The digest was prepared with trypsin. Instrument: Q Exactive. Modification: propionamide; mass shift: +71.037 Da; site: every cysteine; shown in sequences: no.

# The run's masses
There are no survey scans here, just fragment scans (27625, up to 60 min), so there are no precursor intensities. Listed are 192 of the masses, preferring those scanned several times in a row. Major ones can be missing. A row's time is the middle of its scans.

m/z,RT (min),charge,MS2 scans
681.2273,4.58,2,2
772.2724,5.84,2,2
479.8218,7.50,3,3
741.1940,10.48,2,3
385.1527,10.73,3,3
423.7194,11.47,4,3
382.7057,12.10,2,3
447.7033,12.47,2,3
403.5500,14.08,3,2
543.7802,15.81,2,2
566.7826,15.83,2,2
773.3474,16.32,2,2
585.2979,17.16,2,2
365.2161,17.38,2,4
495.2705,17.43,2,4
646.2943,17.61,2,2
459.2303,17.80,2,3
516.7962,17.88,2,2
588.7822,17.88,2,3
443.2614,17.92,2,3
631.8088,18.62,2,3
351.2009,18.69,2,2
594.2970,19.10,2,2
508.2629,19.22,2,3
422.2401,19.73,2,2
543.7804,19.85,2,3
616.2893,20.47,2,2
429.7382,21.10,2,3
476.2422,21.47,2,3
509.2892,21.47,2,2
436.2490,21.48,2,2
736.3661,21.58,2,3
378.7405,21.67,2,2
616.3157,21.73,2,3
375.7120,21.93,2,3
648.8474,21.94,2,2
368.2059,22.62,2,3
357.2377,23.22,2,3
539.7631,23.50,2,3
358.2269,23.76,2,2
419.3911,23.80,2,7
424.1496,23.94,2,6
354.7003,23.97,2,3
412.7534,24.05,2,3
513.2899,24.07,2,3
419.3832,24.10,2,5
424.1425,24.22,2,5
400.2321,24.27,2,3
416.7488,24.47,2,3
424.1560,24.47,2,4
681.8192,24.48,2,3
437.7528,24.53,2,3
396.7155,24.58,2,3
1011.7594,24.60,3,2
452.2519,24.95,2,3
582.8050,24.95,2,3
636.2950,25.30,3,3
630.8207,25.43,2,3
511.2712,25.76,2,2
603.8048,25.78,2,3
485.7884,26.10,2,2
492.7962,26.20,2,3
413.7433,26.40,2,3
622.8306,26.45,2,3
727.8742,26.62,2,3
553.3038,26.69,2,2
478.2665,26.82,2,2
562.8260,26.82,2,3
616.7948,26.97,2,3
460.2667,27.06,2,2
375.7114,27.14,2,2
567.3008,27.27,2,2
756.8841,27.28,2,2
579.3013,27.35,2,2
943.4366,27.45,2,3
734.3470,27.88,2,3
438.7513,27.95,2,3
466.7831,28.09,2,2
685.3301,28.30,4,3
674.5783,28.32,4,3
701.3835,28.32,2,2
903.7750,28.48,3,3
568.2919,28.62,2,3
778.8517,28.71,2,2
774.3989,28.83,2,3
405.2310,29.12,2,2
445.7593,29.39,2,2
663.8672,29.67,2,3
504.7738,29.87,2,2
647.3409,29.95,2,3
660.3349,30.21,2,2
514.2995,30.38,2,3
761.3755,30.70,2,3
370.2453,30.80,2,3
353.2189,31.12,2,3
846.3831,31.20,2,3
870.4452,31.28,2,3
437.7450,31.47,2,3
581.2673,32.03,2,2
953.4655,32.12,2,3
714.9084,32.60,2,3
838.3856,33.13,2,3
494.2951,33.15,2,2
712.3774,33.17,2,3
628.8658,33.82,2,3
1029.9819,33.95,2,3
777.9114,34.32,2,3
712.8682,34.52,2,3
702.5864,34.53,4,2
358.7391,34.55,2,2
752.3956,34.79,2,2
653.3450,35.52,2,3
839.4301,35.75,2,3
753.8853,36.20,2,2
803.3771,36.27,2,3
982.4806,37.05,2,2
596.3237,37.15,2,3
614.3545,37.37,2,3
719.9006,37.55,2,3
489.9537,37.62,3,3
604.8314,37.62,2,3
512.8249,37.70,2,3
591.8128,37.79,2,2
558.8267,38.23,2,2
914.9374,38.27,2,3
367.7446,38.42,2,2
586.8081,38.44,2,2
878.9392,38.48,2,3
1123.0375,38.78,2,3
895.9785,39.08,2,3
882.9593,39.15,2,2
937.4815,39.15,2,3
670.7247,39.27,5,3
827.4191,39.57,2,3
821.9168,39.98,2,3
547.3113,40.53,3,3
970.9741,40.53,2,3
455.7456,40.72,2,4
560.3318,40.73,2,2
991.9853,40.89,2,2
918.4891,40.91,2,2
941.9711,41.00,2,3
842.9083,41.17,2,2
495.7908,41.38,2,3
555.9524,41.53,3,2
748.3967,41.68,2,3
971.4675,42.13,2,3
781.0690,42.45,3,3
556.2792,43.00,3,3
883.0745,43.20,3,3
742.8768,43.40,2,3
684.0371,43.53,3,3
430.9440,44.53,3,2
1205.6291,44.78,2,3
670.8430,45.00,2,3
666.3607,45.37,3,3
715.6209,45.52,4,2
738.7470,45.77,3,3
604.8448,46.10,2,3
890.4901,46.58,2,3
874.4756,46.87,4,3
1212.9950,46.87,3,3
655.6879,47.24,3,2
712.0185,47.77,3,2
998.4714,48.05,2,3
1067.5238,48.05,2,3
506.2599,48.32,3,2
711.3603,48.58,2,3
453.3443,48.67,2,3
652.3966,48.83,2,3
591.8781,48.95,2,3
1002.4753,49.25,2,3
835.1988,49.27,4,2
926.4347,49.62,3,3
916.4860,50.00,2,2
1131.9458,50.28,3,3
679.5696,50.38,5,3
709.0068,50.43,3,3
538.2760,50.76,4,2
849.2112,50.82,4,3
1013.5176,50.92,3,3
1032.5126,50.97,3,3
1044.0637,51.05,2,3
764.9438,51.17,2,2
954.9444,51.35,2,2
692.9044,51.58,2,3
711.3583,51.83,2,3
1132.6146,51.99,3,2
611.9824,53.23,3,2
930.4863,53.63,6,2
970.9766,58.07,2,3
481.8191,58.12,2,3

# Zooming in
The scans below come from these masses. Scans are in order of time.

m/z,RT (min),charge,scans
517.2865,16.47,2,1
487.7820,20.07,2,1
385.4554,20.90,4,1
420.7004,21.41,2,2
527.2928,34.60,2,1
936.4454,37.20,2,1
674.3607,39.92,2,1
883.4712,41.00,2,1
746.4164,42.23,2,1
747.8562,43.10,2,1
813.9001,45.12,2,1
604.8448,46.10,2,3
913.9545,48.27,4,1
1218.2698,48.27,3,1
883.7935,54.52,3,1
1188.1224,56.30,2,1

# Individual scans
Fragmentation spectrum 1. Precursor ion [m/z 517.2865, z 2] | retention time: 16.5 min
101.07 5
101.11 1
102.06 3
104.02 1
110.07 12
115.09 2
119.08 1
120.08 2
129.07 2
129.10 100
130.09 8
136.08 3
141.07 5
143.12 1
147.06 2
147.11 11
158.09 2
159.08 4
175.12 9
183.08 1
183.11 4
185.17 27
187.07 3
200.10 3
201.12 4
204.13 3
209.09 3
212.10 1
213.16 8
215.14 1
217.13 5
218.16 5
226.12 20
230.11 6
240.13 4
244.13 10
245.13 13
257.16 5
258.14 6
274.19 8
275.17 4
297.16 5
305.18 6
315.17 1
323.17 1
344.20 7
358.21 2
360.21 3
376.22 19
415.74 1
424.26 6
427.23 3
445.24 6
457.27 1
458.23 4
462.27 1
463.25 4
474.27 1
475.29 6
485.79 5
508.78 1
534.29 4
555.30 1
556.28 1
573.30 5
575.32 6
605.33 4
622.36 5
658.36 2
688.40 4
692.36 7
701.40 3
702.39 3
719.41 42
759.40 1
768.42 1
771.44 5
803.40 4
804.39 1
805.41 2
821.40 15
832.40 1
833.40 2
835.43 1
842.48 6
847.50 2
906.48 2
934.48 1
Fragment ions:
129.10	y1-H2O
719.41	y6
376.22	y3
147.11	y1
130.09	y1-NH3
344.20	internal-PFV
475.29	y4
424.26	y7++
258.14	y2-NH3
445.24	internal-PFVT
257.16	y2-H2O
101.07	imm(Q)
622.36	y5
297.16	b3-H2O
573.30	internal-PFVTQ
159.08	a2
275.17	y2
605.33	y5-NH3
702.39	y6-NH3
701.40	y6-H2O
187.07	b2
360.21	y6++
120.08	imm(F)
847.50	y7
658.36	b6
358.21	y3-H2O
315.17	b3
101.11	imm(K)
415.74	y7-NH3++
457.27	y4-H2O
759.40	b7
Best candidate: ADKPFVTQK
Posterior probability: 0.99
Also possible: none in contention

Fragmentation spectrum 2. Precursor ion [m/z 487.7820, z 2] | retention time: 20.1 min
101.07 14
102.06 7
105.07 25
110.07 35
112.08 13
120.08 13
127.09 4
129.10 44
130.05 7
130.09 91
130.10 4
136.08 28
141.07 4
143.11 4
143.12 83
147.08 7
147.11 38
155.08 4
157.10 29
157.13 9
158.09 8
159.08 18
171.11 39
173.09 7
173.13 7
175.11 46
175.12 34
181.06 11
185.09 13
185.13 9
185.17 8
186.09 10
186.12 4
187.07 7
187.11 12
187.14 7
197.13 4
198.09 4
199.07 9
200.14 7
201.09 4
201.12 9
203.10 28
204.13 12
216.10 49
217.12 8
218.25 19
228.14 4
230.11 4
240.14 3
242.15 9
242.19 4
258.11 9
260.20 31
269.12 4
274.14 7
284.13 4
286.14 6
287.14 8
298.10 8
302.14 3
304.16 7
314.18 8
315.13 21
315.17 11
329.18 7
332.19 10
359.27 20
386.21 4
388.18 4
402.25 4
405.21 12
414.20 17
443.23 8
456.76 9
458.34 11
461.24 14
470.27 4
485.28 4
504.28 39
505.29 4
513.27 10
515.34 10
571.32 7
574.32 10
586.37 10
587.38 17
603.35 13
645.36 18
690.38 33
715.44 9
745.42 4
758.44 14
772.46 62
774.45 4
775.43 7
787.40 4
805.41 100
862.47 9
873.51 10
Fragment ions:
130.09	y1-NH3
772.46	y7
175.11	a2
129.10	y1-H2O
147.11	y1
260.20	y2
203.10	b2
315.13	internal-GQE
359.27	y3
414.20	internal-GQEV
587.38	y5
101.07	imm(Q)
185.09	b2-H2O
458.34	y4
873.51	y8
715.44	y6
287.14	internal-TGQ
102.06	imm(E)
242.19	y2-H2O
269.12	internal-TGQ-H2O
388.18	b4
Best candidate: TTGQEVVLK
Posterior probability: 0.99
Also possible: none in contention

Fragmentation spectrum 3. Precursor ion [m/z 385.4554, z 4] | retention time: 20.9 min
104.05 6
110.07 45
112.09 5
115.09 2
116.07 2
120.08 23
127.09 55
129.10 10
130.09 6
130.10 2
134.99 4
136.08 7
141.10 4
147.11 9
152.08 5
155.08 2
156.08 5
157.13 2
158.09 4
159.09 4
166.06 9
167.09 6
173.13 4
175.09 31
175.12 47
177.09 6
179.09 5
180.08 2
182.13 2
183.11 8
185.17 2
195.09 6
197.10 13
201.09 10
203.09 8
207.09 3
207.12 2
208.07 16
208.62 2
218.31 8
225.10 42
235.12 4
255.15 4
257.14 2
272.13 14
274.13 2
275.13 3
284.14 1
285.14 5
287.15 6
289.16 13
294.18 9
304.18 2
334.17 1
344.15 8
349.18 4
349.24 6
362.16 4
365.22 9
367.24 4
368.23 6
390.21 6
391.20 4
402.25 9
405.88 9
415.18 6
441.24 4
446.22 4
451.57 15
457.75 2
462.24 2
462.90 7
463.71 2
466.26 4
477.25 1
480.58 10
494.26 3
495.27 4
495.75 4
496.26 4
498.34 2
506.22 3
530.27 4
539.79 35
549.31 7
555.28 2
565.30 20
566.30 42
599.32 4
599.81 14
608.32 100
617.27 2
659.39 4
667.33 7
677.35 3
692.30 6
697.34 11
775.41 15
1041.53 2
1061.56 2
Fragment ions: nothing assigned
Best candidate: not identified

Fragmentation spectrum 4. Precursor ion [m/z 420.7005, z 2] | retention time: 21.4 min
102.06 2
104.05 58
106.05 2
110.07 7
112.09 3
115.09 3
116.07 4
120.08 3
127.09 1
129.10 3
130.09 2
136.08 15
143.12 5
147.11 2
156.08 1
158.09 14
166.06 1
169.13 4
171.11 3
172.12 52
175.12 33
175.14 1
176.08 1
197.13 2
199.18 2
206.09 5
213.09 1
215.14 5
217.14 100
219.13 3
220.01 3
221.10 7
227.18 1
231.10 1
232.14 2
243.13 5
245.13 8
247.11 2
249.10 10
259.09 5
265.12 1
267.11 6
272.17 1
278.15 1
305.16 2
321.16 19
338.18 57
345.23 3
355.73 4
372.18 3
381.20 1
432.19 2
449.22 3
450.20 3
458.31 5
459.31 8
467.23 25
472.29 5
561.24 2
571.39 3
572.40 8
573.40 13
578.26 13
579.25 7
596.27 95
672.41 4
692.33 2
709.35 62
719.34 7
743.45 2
Fragment ions:
217.14	a2
596.27	y5
709.35	y6
104.05	imm(M)
136.08	imm(Y)
578.26	y5-H2O
245.13	b2
579.25	y5-NH3
129.10	y1-H2O
147.11	y1
692.33	y6-NH3
130.09	y1-NH3
Best candidate: MLNGDYK
Posterior probability: 0.40
Also possible: MLGYNDK (confidence 0.20); anything else (confidence 0.40)

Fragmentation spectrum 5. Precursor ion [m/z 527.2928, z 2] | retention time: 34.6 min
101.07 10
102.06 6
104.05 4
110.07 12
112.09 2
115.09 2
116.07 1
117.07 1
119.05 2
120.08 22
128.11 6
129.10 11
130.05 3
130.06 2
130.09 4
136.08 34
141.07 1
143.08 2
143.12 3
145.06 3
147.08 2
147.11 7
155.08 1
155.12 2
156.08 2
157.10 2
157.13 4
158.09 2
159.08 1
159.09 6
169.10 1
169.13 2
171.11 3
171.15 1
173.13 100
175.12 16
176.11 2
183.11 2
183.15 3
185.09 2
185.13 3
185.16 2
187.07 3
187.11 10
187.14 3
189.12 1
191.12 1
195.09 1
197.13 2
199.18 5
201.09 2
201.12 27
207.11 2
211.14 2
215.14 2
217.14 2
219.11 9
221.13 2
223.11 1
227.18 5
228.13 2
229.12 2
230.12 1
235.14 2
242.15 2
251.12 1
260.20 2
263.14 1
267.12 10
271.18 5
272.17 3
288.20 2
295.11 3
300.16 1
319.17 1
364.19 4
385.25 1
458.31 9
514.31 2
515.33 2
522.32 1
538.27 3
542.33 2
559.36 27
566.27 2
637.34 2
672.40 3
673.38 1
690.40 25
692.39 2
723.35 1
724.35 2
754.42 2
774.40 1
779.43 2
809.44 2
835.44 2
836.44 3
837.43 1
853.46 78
Fragment ions:
173.13	a2
853.46	y7
136.08	imm(Y)
559.36	y5
201.12	b2
690.40	y6
175.12	y1
267.12	internal-YM-CO
458.31	y4
199.18	internal-LI-CO
227.18	internal-LI
271.18	y2-NH3
104.05	imm(M)
364.19	b3
295.11	internal-YM
143.12	internal-GL-CO
171.11	internal-GL
183.11	b2-H2O
835.44	y7-H2O
158.09	y1-NH3
542.33	y5-NH3
235.14	internal-VY-CO
288.20	y2
112.09	imm(R-NH3)
159.08	internal-TG
263.14	internal-VY
141.07	internal-TG-H2O
Best candidate: TVYMTGLIR
Posterior probability: 0.99
Also possible: none in contention

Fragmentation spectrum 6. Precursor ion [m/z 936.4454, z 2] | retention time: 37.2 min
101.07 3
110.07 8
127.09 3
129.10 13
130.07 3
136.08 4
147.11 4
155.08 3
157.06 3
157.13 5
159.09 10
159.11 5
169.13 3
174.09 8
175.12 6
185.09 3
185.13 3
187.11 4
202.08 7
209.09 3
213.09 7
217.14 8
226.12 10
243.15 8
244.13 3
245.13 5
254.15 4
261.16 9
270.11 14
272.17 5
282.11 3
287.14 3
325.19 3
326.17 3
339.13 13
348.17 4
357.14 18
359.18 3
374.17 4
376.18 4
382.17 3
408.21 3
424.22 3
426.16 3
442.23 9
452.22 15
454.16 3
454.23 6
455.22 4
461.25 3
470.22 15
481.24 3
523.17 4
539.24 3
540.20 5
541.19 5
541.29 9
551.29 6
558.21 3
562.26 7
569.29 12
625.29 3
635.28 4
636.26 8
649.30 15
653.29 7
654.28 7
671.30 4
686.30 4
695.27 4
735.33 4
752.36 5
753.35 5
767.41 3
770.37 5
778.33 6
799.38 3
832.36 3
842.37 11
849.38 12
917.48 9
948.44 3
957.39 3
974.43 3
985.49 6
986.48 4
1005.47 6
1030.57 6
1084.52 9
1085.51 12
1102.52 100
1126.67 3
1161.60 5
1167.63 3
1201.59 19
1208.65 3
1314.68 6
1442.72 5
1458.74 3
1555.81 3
Fragment ions:
1102.52	y10
1201.59	y11
357.14	internal-SPDG
470.22	internal-PDGSI
649.30	y5
270.11	internal-PDG
129.10	y1-H2O
1085.51	y10-NH3
569.29	internal-PDGSIV
849.38	y7
159.09	imm(W)
1084.52	y10-H2O
261.16	y2
243.15	y2-H2O
174.09	a2
562.26	y4
213.09	internal-PD
653.29	b7-H2O
202.08	b2
654.28	b7-NH3
1005.47	y9
778.33	y6
454.23	internal-PGVAE
1314.68	y12
770.37	b8
540.20	b6-H2O
753.35	b8-NH3
752.36	b8-H2O
541.19	b6-NH3
147.11	y1
671.30	b7
376.18	y3
254.15	internal-VPG
244.13	y2-NH3
155.08	internal-PG
185.09	internal-SP
127.09	internal-PG-CO
325.19	internal-PGVA
558.21	b6
1458.74	y14
282.11	b3-NH3
948.44	y8
454.16	b5-NH3
Best candidate: NSPDGSIVPGVAESWDNK
Posterior probability: 0.99
Also possible: none in contention

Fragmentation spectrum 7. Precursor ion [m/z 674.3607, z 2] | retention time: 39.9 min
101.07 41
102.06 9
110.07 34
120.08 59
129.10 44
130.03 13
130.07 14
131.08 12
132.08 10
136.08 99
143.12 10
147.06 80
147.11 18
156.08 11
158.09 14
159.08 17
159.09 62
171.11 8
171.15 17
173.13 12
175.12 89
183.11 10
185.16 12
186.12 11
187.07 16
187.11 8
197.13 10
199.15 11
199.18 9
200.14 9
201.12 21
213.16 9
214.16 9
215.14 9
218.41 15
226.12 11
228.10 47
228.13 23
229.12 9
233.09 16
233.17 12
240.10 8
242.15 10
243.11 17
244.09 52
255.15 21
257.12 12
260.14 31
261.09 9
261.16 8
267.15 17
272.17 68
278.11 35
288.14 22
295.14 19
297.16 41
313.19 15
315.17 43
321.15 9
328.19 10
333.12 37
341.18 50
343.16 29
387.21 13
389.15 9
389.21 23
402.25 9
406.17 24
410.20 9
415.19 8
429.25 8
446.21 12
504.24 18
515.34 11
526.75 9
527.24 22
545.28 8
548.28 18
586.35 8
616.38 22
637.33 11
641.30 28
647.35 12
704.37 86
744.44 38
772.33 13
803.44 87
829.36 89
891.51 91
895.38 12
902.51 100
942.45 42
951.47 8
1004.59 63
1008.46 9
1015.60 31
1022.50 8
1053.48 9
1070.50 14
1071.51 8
Fragment ions:
902.51	y8
175.12	y1
803.44	y7
704.37	y6
272.17	y2
120.08	imm(F)
333.12	b3
1015.60	y9
255.15	y2-NH3
548.28	y4
159.08	b2
158.09	y1-NH3
131.08	a2
446.21	b4
647.35	y5
102.06	imm(E)
545.28	b5
Best candidate: SACIVVGVFEPR
Posterior probability: 0.99
Also possible: none in contention

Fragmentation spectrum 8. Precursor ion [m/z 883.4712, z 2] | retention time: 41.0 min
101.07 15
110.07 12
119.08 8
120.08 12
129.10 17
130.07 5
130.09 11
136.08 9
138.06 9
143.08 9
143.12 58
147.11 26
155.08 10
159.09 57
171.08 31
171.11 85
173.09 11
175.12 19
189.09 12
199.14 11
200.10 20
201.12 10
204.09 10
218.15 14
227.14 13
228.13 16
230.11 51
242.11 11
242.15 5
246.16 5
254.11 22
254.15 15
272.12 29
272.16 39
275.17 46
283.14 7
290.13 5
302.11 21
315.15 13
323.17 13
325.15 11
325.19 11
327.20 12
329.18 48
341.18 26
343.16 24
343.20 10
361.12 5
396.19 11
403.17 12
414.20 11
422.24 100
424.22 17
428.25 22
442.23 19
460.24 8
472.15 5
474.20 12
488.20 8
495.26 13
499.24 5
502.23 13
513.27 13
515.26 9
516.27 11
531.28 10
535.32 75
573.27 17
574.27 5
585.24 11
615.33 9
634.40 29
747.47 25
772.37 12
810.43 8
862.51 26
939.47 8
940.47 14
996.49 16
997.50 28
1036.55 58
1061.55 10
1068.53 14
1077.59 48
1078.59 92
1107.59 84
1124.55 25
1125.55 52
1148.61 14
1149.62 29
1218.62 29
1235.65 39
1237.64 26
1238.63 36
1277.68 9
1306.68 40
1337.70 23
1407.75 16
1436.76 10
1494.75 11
Fragment ions:
422.24	y4
171.11	b2
1107.59	y10
535.32	y5
143.12	a2
1036.55	y9
275.17	y3
1306.68	y12
272.16	b3
1235.65	y11
171.08	internal-TS-H2O
272.12	internal-TST-H2O
1218.62	y11-NH3
634.40	y6
862.51	y8
147.11	y1
341.18	b4-H2O
747.47	y7
200.10	internal-AQ
442.23	b5-H2O
129.10	y1-H2O
1407.75	y13
254.15	b3-H2O
101.07	imm(Q)
218.15	y2
513.27	b6-H2O
189.09	internal-TS
403.17	internal-CDL
474.20	internal-ACDL
120.08	imm(F)
173.09	internal-TA
130.09	y1-NH3
201.12	y2-NH3
155.08	internal-TA-H2O
531.28	b6
460.24	b5
290.13	internal-TST
361.12	internal-ACD
Best candidate: AVTSTAQACDLVIFGAK
Posterior probability: 0.90
Also possible: none in contention
Probably co-isolated: TQVVVLGAGPAGYSAAFR [z=2] - y1 175.12, b2 230.11, b3 329.18, b4 428.25, y9 939.47, y10 996.49, y12 1124.55, y13 1237.64

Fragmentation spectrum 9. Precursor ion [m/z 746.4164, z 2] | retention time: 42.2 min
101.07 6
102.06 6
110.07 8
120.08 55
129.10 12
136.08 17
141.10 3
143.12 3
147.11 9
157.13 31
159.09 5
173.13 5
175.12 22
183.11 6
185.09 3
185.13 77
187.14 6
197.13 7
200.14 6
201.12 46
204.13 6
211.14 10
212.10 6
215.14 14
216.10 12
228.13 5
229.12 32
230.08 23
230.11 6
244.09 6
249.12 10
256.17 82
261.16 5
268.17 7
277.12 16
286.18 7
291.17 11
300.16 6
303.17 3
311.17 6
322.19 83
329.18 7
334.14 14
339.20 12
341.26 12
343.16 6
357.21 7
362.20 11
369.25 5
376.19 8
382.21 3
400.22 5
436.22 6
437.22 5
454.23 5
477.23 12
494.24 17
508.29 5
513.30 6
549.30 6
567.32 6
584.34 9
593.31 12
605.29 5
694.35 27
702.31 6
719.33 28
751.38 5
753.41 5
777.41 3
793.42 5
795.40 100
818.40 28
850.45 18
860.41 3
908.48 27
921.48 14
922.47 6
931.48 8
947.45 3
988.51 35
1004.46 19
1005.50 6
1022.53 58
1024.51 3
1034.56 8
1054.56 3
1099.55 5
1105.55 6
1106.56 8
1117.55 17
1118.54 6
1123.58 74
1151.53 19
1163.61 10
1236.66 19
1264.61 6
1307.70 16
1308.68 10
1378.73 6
Fragment ions:
795.40	y7
322.19	y2
256.17	b3
185.13	b2
1123.58	y10
1022.53	y9
120.08	imm(F)
201.12	internal-TV
157.13	a2
694.35	y6
908.48	y8
175.12	y1
1236.66	y11
494.24	y4
1307.70	y12
215.14	internal-LT
341.26	a4
216.10	internal-TN
593.31	y5
584.34	b6
1106.56	y10-NH3
357.21	internal-AALT
286.18	internal-ALT
197.13	internal-LT-H2O
268.17	internal-ALT-H2O
329.18	internal-LTN
567.32	b6-NH3
311.17	internal-LTN-H2O
183.11	internal-TV-H2O
200.14	internal-NI-CO
187.14	internal-LT-CO
1005.50	y9-NH3
1378.73	y13
228.13	internal-NI
400.22	internal-ALTN
369.25	b4
437.22	y3
173.13	internal-TV-CO
Best candidate: IAALTNITTVGDFR
Posterior probability: 0.99
Also possible: none in contention
Probably co-isolated: DLFEGLVNQDASGK [z=2] - y1 147.11, y2 204.13, b2 229.12, y3 291.17, y4 362.20, b3 376.19, y5 477.23, y6 605.29, y7 719.33, y8 818.40, y9 931.48, y10 988.51, y11 1117.55

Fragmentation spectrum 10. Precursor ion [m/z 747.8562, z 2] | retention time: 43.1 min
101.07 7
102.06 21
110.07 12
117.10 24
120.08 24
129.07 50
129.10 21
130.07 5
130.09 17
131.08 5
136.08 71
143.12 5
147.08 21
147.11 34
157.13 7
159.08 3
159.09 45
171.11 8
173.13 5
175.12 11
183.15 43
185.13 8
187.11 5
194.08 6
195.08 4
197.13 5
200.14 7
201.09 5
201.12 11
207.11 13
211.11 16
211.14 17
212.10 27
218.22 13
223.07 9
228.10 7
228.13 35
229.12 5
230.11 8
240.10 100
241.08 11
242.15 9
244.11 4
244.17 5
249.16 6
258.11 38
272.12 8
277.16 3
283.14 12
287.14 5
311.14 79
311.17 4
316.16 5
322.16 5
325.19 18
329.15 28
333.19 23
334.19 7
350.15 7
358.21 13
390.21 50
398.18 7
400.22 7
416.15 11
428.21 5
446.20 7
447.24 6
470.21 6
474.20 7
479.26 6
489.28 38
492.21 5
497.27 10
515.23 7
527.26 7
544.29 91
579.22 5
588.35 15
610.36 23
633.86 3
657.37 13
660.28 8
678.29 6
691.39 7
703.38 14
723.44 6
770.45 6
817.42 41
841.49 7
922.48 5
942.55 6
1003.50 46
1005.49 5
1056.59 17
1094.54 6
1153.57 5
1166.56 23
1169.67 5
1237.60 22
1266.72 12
Fragment ions:
240.10	b2-H2O
311.14	b3-H2O
136.08	imm(Y)
390.21	y3
1003.50	y8
159.09	imm(W)
817.42	y7
258.11	b2
489.28	y4
147.11	y1
329.15	b3
333.19	y2
1166.56	y9
1237.60	y10
129.10	y1-H2O
102.06	a1
130.09	y1-NH3
588.35	y5
703.38	y6
416.15	internal-WND
660.28	b5-H2O
230.11	a2
350.15	internal-YW
515.23	internal-WNDV
101.07	imm(Q)
474.20	b4-H2O
678.29	b5
579.22	internal-YWND
322.16	internal-YW-CO
316.16	y2-NH3
428.21	internal-NDVV
492.21	b4
244.11	internal-GW
Best candidate: EQAYWNDVVGWK
Posterior probability: 0.99
Also possible: none in contention

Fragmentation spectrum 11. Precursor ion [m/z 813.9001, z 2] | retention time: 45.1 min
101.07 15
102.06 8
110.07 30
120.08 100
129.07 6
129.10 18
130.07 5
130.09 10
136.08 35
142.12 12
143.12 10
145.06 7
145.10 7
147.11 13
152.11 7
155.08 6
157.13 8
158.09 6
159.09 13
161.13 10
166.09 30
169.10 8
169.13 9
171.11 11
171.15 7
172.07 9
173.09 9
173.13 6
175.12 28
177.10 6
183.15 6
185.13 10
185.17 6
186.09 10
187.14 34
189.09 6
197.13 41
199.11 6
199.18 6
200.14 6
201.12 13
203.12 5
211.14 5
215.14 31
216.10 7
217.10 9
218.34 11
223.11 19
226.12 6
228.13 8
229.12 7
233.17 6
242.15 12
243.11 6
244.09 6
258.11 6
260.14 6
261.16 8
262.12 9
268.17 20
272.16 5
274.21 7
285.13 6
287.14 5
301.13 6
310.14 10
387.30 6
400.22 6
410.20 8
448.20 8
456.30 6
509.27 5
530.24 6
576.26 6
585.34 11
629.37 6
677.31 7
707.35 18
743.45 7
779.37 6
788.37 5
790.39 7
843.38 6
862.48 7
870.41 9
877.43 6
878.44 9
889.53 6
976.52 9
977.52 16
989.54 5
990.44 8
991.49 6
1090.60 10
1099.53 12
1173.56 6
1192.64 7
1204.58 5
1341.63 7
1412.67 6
Fragment ions:
120.08	imm(F)
197.13	b2-H2O
136.08	imm(Y)
187.14	a2
215.14	b2
166.09	y1
110.07	imm(H)
268.17	b3-H2O
223.11	y2
707.35	y6
101.07	imm(Q)
1099.53	y9
310.14	y3
870.41	y7
448.20	internal-YHF
1341.63	y11
1412.67	y12
530.24	internal-TQYH
400.22	b4
1204.58	b10
287.14	internal-TAN
Best candidate: LTANQTQYHFLSGF
Posterior probability: 0.99
Also possible: none in contention

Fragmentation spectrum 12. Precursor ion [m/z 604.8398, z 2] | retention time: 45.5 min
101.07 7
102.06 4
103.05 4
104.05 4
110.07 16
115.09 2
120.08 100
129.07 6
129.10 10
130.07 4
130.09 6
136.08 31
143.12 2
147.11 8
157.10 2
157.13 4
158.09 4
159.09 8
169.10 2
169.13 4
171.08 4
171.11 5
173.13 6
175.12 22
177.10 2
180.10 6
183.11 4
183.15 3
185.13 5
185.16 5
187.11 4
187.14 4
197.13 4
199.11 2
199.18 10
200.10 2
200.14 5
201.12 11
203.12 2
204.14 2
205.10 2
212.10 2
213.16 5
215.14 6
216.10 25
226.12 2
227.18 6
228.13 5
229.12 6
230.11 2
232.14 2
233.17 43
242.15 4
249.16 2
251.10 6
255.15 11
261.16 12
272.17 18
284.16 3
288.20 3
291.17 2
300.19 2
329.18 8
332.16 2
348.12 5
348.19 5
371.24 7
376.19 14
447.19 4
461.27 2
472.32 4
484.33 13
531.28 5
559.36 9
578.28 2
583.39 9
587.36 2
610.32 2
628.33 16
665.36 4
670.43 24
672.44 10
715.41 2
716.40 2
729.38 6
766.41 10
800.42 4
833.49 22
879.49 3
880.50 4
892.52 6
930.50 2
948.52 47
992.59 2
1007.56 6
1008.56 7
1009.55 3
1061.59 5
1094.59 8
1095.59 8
Fragment ions:
120.08	imm(F)
948.52	y8
233.17	a2
136.08	imm(Y)
670.43	y6
175.12	y1
833.49	y7
272.17	y2
376.19	b3
484.33	y4
261.16	b2
255.15	y2-NH3
201.12	internal-LD-CO
583.39	y5
371.24	y3
229.12	internal-LD
251.10	internal-YS
213.16	internal-VL
1061.59	y9
348.19	a3
185.16	internal-VL-CO
169.13	internal-VP-CO
197.13	internal-VP
187.11	internal-SV
158.09	y1-NH3
169.10	internal-SV-H2O
300.19	internal-SVL
930.50	y8-H2O
Best candidate: FLDYSVLVPR
Posterior probability: 0.99
Also possible: none in contention

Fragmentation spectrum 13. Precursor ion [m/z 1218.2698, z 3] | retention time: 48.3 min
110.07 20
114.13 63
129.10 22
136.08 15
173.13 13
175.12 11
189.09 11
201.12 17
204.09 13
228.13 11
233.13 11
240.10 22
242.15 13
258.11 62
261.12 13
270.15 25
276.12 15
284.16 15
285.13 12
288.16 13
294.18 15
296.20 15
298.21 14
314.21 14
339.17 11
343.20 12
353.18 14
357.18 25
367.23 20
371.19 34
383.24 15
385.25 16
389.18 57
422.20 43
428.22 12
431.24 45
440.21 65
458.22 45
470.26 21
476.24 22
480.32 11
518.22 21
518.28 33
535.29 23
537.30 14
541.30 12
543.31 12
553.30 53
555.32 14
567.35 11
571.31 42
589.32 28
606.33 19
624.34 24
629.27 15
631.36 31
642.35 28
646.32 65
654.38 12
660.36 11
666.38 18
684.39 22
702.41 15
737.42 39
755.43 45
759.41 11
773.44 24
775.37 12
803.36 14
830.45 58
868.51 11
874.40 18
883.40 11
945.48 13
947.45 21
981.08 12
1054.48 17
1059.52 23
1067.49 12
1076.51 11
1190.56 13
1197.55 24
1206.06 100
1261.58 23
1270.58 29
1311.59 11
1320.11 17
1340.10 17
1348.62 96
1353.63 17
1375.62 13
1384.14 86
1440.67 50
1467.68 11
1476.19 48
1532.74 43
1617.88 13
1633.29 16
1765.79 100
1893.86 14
Fragment ions:
1206.06	y20++
1765.79	y15
1348.62	y23++
1384.14	y24++
646.32	internal-PYQEK
258.11	b3-H2O
830.45	y7
389.18	internal-PYQ
1440.67	y25++
1476.19	y26++
755.43	b8-H2O
458.22	b5-H2O
431.24	y3
1532.74	y27++
571.31	b6-H2O
371.19	b4-H2O
518.28	y4
631.36	y5
1270.58	y21++
589.32	b6
270.15	internal-SSL-H2O
357.18	internal-AGVE
1197.55	y20-NH3++
773.44	b8
1261.58	y21-H2O++
1059.52	y9
129.10	y1-H2O
476.24	b5
684.39	b7-H2O
947.45	y16++
110.07	imm(H)
874.40	y15-H2O++
1320.11	y22++
201.12	internal-SL
1353.63	y11
1340.10	y23-NH3++
385.25	internal-SILA
296.20	internal-LSI-H2O
294.18	y2
136.08	imm(Y)
702.41	b7
276.12	b3
314.21	internal-LSI
1893.86	y16
298.21	internal-ILA
261.12	internal-PY
1190.56	y10
945.48	y8
1375.62	y24-NH3++
242.15	internal-QL
288.16	internal-SSL
173.13	internal-SL-CO
285.13	internal-HF
428.22	internal-DAQL
1067.49	y18-NH3++
1311.59	y22-NH3++
759.41	y6
228.13	internal-AGV
189.09	b2
1467.68	y26-NH3++
233.13	internal-PY-CO
883.40	y15++
868.51	b9-H2O
Best candidate: TSSLSILAIAGVEPYQEKPGEEYMNDAQLSHFK
Posterior probability: 0.99
Also possible: none in contention

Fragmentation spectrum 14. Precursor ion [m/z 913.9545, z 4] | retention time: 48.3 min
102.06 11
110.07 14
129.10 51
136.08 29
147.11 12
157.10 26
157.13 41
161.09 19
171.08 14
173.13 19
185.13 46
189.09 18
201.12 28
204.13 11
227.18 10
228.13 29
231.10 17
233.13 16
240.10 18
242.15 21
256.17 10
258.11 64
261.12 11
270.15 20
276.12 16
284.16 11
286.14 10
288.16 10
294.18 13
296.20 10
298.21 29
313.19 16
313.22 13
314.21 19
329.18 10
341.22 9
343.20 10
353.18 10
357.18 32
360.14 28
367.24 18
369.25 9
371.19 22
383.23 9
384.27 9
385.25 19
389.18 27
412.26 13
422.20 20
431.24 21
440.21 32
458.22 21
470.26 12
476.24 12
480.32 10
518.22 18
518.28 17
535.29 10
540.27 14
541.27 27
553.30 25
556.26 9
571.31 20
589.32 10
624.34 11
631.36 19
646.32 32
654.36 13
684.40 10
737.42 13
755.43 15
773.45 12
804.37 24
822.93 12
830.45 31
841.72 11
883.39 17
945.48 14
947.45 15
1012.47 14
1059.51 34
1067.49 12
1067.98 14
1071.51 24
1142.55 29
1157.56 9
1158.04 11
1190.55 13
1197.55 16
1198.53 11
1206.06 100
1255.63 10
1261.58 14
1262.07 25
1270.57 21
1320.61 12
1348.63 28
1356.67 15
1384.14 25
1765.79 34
The same neutral mass as scan 13, in a different charge state and at about the same time. Shared peaks include scan 13's y10, y15, y15++, y16++, y20++, y21++, y23++ and y24++.
Fragment ions:
1206.06	y20++
258.11	b3-H2O
129.10	y1-H2O
185.13	internal-LA
157.13	internal-LA-CO
1059.51	y9
1765.79	y15
646.32	internal-PYQEK
357.18	internal-AGVE
830.45	y7
228.13	internal-AGV
136.08	imm(Y)
298.21	internal-ILA
1348.63	y23++
201.12	internal-SL
389.18	internal-PYQ
157.10	internal-GV
1262.07	y21-NH3++
1384.14	y24++
804.37	y20+++
371.19	b4-H2O
1270.57	y21++
242.15	internal-QL
458.22	b5-H2O
431.24	y3
270.15	internal-SSL-H2O
571.31	b6-H2O
314.21	internal-LSI
631.36	y5
173.13	internal-SL-CO
161.09	a2
385.25	internal-SILA
189.09	b2
518.22	internal-EPYQ
518.28	y4
883.39	y15++
276.12	b3
1197.55	y20-NH3++
313.19	internal-AQL
233.13	internal-PY-CO
755.43	b8-H2O
947.45	y16++
110.07	imm(H)
171.08	b2-H2O
1261.58	y21-H2O++
945.48	y8
294.18	y2
1190.55	y10
476.24	b5
147.11	y1
773.45	b8
1067.49	y18-NH3++
102.06	imm(E)
261.12	internal-PY
589.32	b6
227.18	internal-IL
288.16	internal-SSL
296.20	internal-LSI-H2O
256.17	internal-AIA
286.14	internal-GVE
684.40	b7-H2O
329.18	internal-QLS
369.25	internal-LAIA
341.22	internal-IAGV
Best candidate: TSSLSILAIAGVEPYQEKPGEEYMNDAQLSHFK
Posterior probability: 0.99
Also possible: none in contention

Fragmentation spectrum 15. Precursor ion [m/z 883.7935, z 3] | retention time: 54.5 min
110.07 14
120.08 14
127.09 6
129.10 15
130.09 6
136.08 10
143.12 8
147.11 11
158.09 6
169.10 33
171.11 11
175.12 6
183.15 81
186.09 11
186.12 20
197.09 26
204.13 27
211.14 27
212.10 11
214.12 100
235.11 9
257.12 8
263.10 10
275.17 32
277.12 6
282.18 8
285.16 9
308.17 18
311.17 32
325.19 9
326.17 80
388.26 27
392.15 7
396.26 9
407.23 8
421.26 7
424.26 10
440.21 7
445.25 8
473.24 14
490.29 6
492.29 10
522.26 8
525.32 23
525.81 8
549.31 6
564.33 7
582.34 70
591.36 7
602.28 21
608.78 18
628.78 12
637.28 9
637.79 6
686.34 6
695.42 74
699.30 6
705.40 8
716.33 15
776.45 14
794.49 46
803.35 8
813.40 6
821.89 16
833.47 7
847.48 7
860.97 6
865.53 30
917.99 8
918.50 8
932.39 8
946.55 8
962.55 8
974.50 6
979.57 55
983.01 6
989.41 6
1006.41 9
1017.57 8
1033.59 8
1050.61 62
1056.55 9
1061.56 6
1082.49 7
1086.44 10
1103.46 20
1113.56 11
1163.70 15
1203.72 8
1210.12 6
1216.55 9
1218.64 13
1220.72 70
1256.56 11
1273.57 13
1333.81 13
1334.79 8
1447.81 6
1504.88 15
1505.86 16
Fragment ions:
214.12	b2
183.15	internal-PI-CO
326.17	internal-PID
695.42	y7
582.34	y6
1220.72	y13
1050.61	y11
979.57	y10
794.49	y8
275.17	y3
311.17	b3
865.53	y9
388.26	y4
204.13	y2
211.14	internal-PI
197.09	b2-NH3
525.32	y5
602.28	internal-PIDFE
186.12	a2
308.17	internal-LGH
716.33	internal-PIDFEN
1163.70	y12
129.10	y1-H2O
120.08	imm(F)
473.24	internal-PIDF
110.07	imm(H)
1218.64	y24++
186.09	internal-AN
212.10	internal-NP
171.11	internal-LG
147.11	y1
1113.56	y22++
263.10	internal-DF
424.26	b4
396.26	a4
325.19	internal-NPI
235.11	internal-DF-CO
285.16	internal-GNL
522.26	b5-NH3
407.23	b4-NH3
143.12	internal-LG-CO
962.55	y10-NH3
1033.59	y11-NH3
525.81	y11++
917.99	y19++
257.12	internal-ANA
392.15	internal-DFE
421.26	internal-LGHL
440.21	internal-NPID
277.12	internal-FE
860.97	y18++
490.29	y10++
158.09	internal-AN-CO
1210.12	y24-NH3++
130.09	y1-NH3
Best candidate: VNPIDFENSEGNLGLANAVLGHLAGK
Posterior probability: 0.99
Also possible: none in contention

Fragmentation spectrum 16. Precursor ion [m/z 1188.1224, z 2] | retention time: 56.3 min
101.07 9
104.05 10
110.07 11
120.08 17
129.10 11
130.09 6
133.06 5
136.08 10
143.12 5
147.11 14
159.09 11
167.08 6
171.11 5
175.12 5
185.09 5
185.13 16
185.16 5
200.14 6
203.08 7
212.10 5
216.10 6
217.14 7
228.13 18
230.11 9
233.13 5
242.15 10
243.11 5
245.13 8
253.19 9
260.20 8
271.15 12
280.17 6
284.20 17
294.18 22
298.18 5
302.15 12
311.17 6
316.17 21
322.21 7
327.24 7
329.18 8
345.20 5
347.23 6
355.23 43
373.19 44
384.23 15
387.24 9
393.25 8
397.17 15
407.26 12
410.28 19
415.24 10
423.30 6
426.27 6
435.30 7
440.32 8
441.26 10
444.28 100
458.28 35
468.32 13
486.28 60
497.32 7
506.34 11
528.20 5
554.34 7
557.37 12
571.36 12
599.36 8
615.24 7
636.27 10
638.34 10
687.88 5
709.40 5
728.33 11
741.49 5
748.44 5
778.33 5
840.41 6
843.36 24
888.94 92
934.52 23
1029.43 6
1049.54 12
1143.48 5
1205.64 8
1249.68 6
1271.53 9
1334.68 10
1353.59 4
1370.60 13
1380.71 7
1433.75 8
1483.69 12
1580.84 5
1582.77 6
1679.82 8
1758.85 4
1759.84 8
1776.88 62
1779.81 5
Fragment ions:
888.94	y15++
1776.88	y15
486.28	b5
373.19	internal-AMLG
458.28	a5
934.52	y7
294.18	y2
316.17	b3
284.20	internal-LGI
120.08	imm(F)
185.13	b2
397.17	internal-PPSD
147.11	y1
571.36	a6
1049.54	y8
407.26	y3
302.15	internal-MLG
129.10	y1-H2O
506.34	y4
159.09	imm(W)
415.24	internal-MLGI
104.05	imm(M)
101.07	imm(Q)
599.36	b6
1679.82	y14
1759.84	y15-NH3
1380.71	y11
615.24	internal-PPSDMS
1582.77	y13
840.41	y14++
130.09	y1-NH3
748.44	y6
1758.85	y15-H2O
Best candidate: IAMLGIPPSDMSIDWNQVIFK
Posterior probability: 0.90
Also possible: none in contention

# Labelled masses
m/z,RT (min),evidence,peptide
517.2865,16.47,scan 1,ADKPFVTQK
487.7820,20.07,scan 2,TTGQEVVLK
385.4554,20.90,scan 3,unassigned
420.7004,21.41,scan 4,MLNGDYK (only a guess)
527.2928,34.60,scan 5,TVYMTGLIR
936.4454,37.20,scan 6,NSPDGSIVPGVAESWDNK
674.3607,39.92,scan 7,SACIVVGVFEPR
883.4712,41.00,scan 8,AVTSTAQACDLVIFGAK
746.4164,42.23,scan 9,IAALTNITTVGDFR
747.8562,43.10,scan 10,EQAYWNDVVGWK
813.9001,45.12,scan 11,LTANQTQYHFLSGF
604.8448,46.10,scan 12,FLDYSVLVPR
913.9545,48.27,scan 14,TSSLSILAIAGVEPYQEKPGEEYMNDAQLSHFK
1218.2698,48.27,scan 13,TSSLSILAIAGVEPYQEKPGEEYMNDAQLSHFK
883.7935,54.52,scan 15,VNPIDFENSEGNLGLANAVLGHLAGK
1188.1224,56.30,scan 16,IAMLGIPPSDMSIDWNQVIFK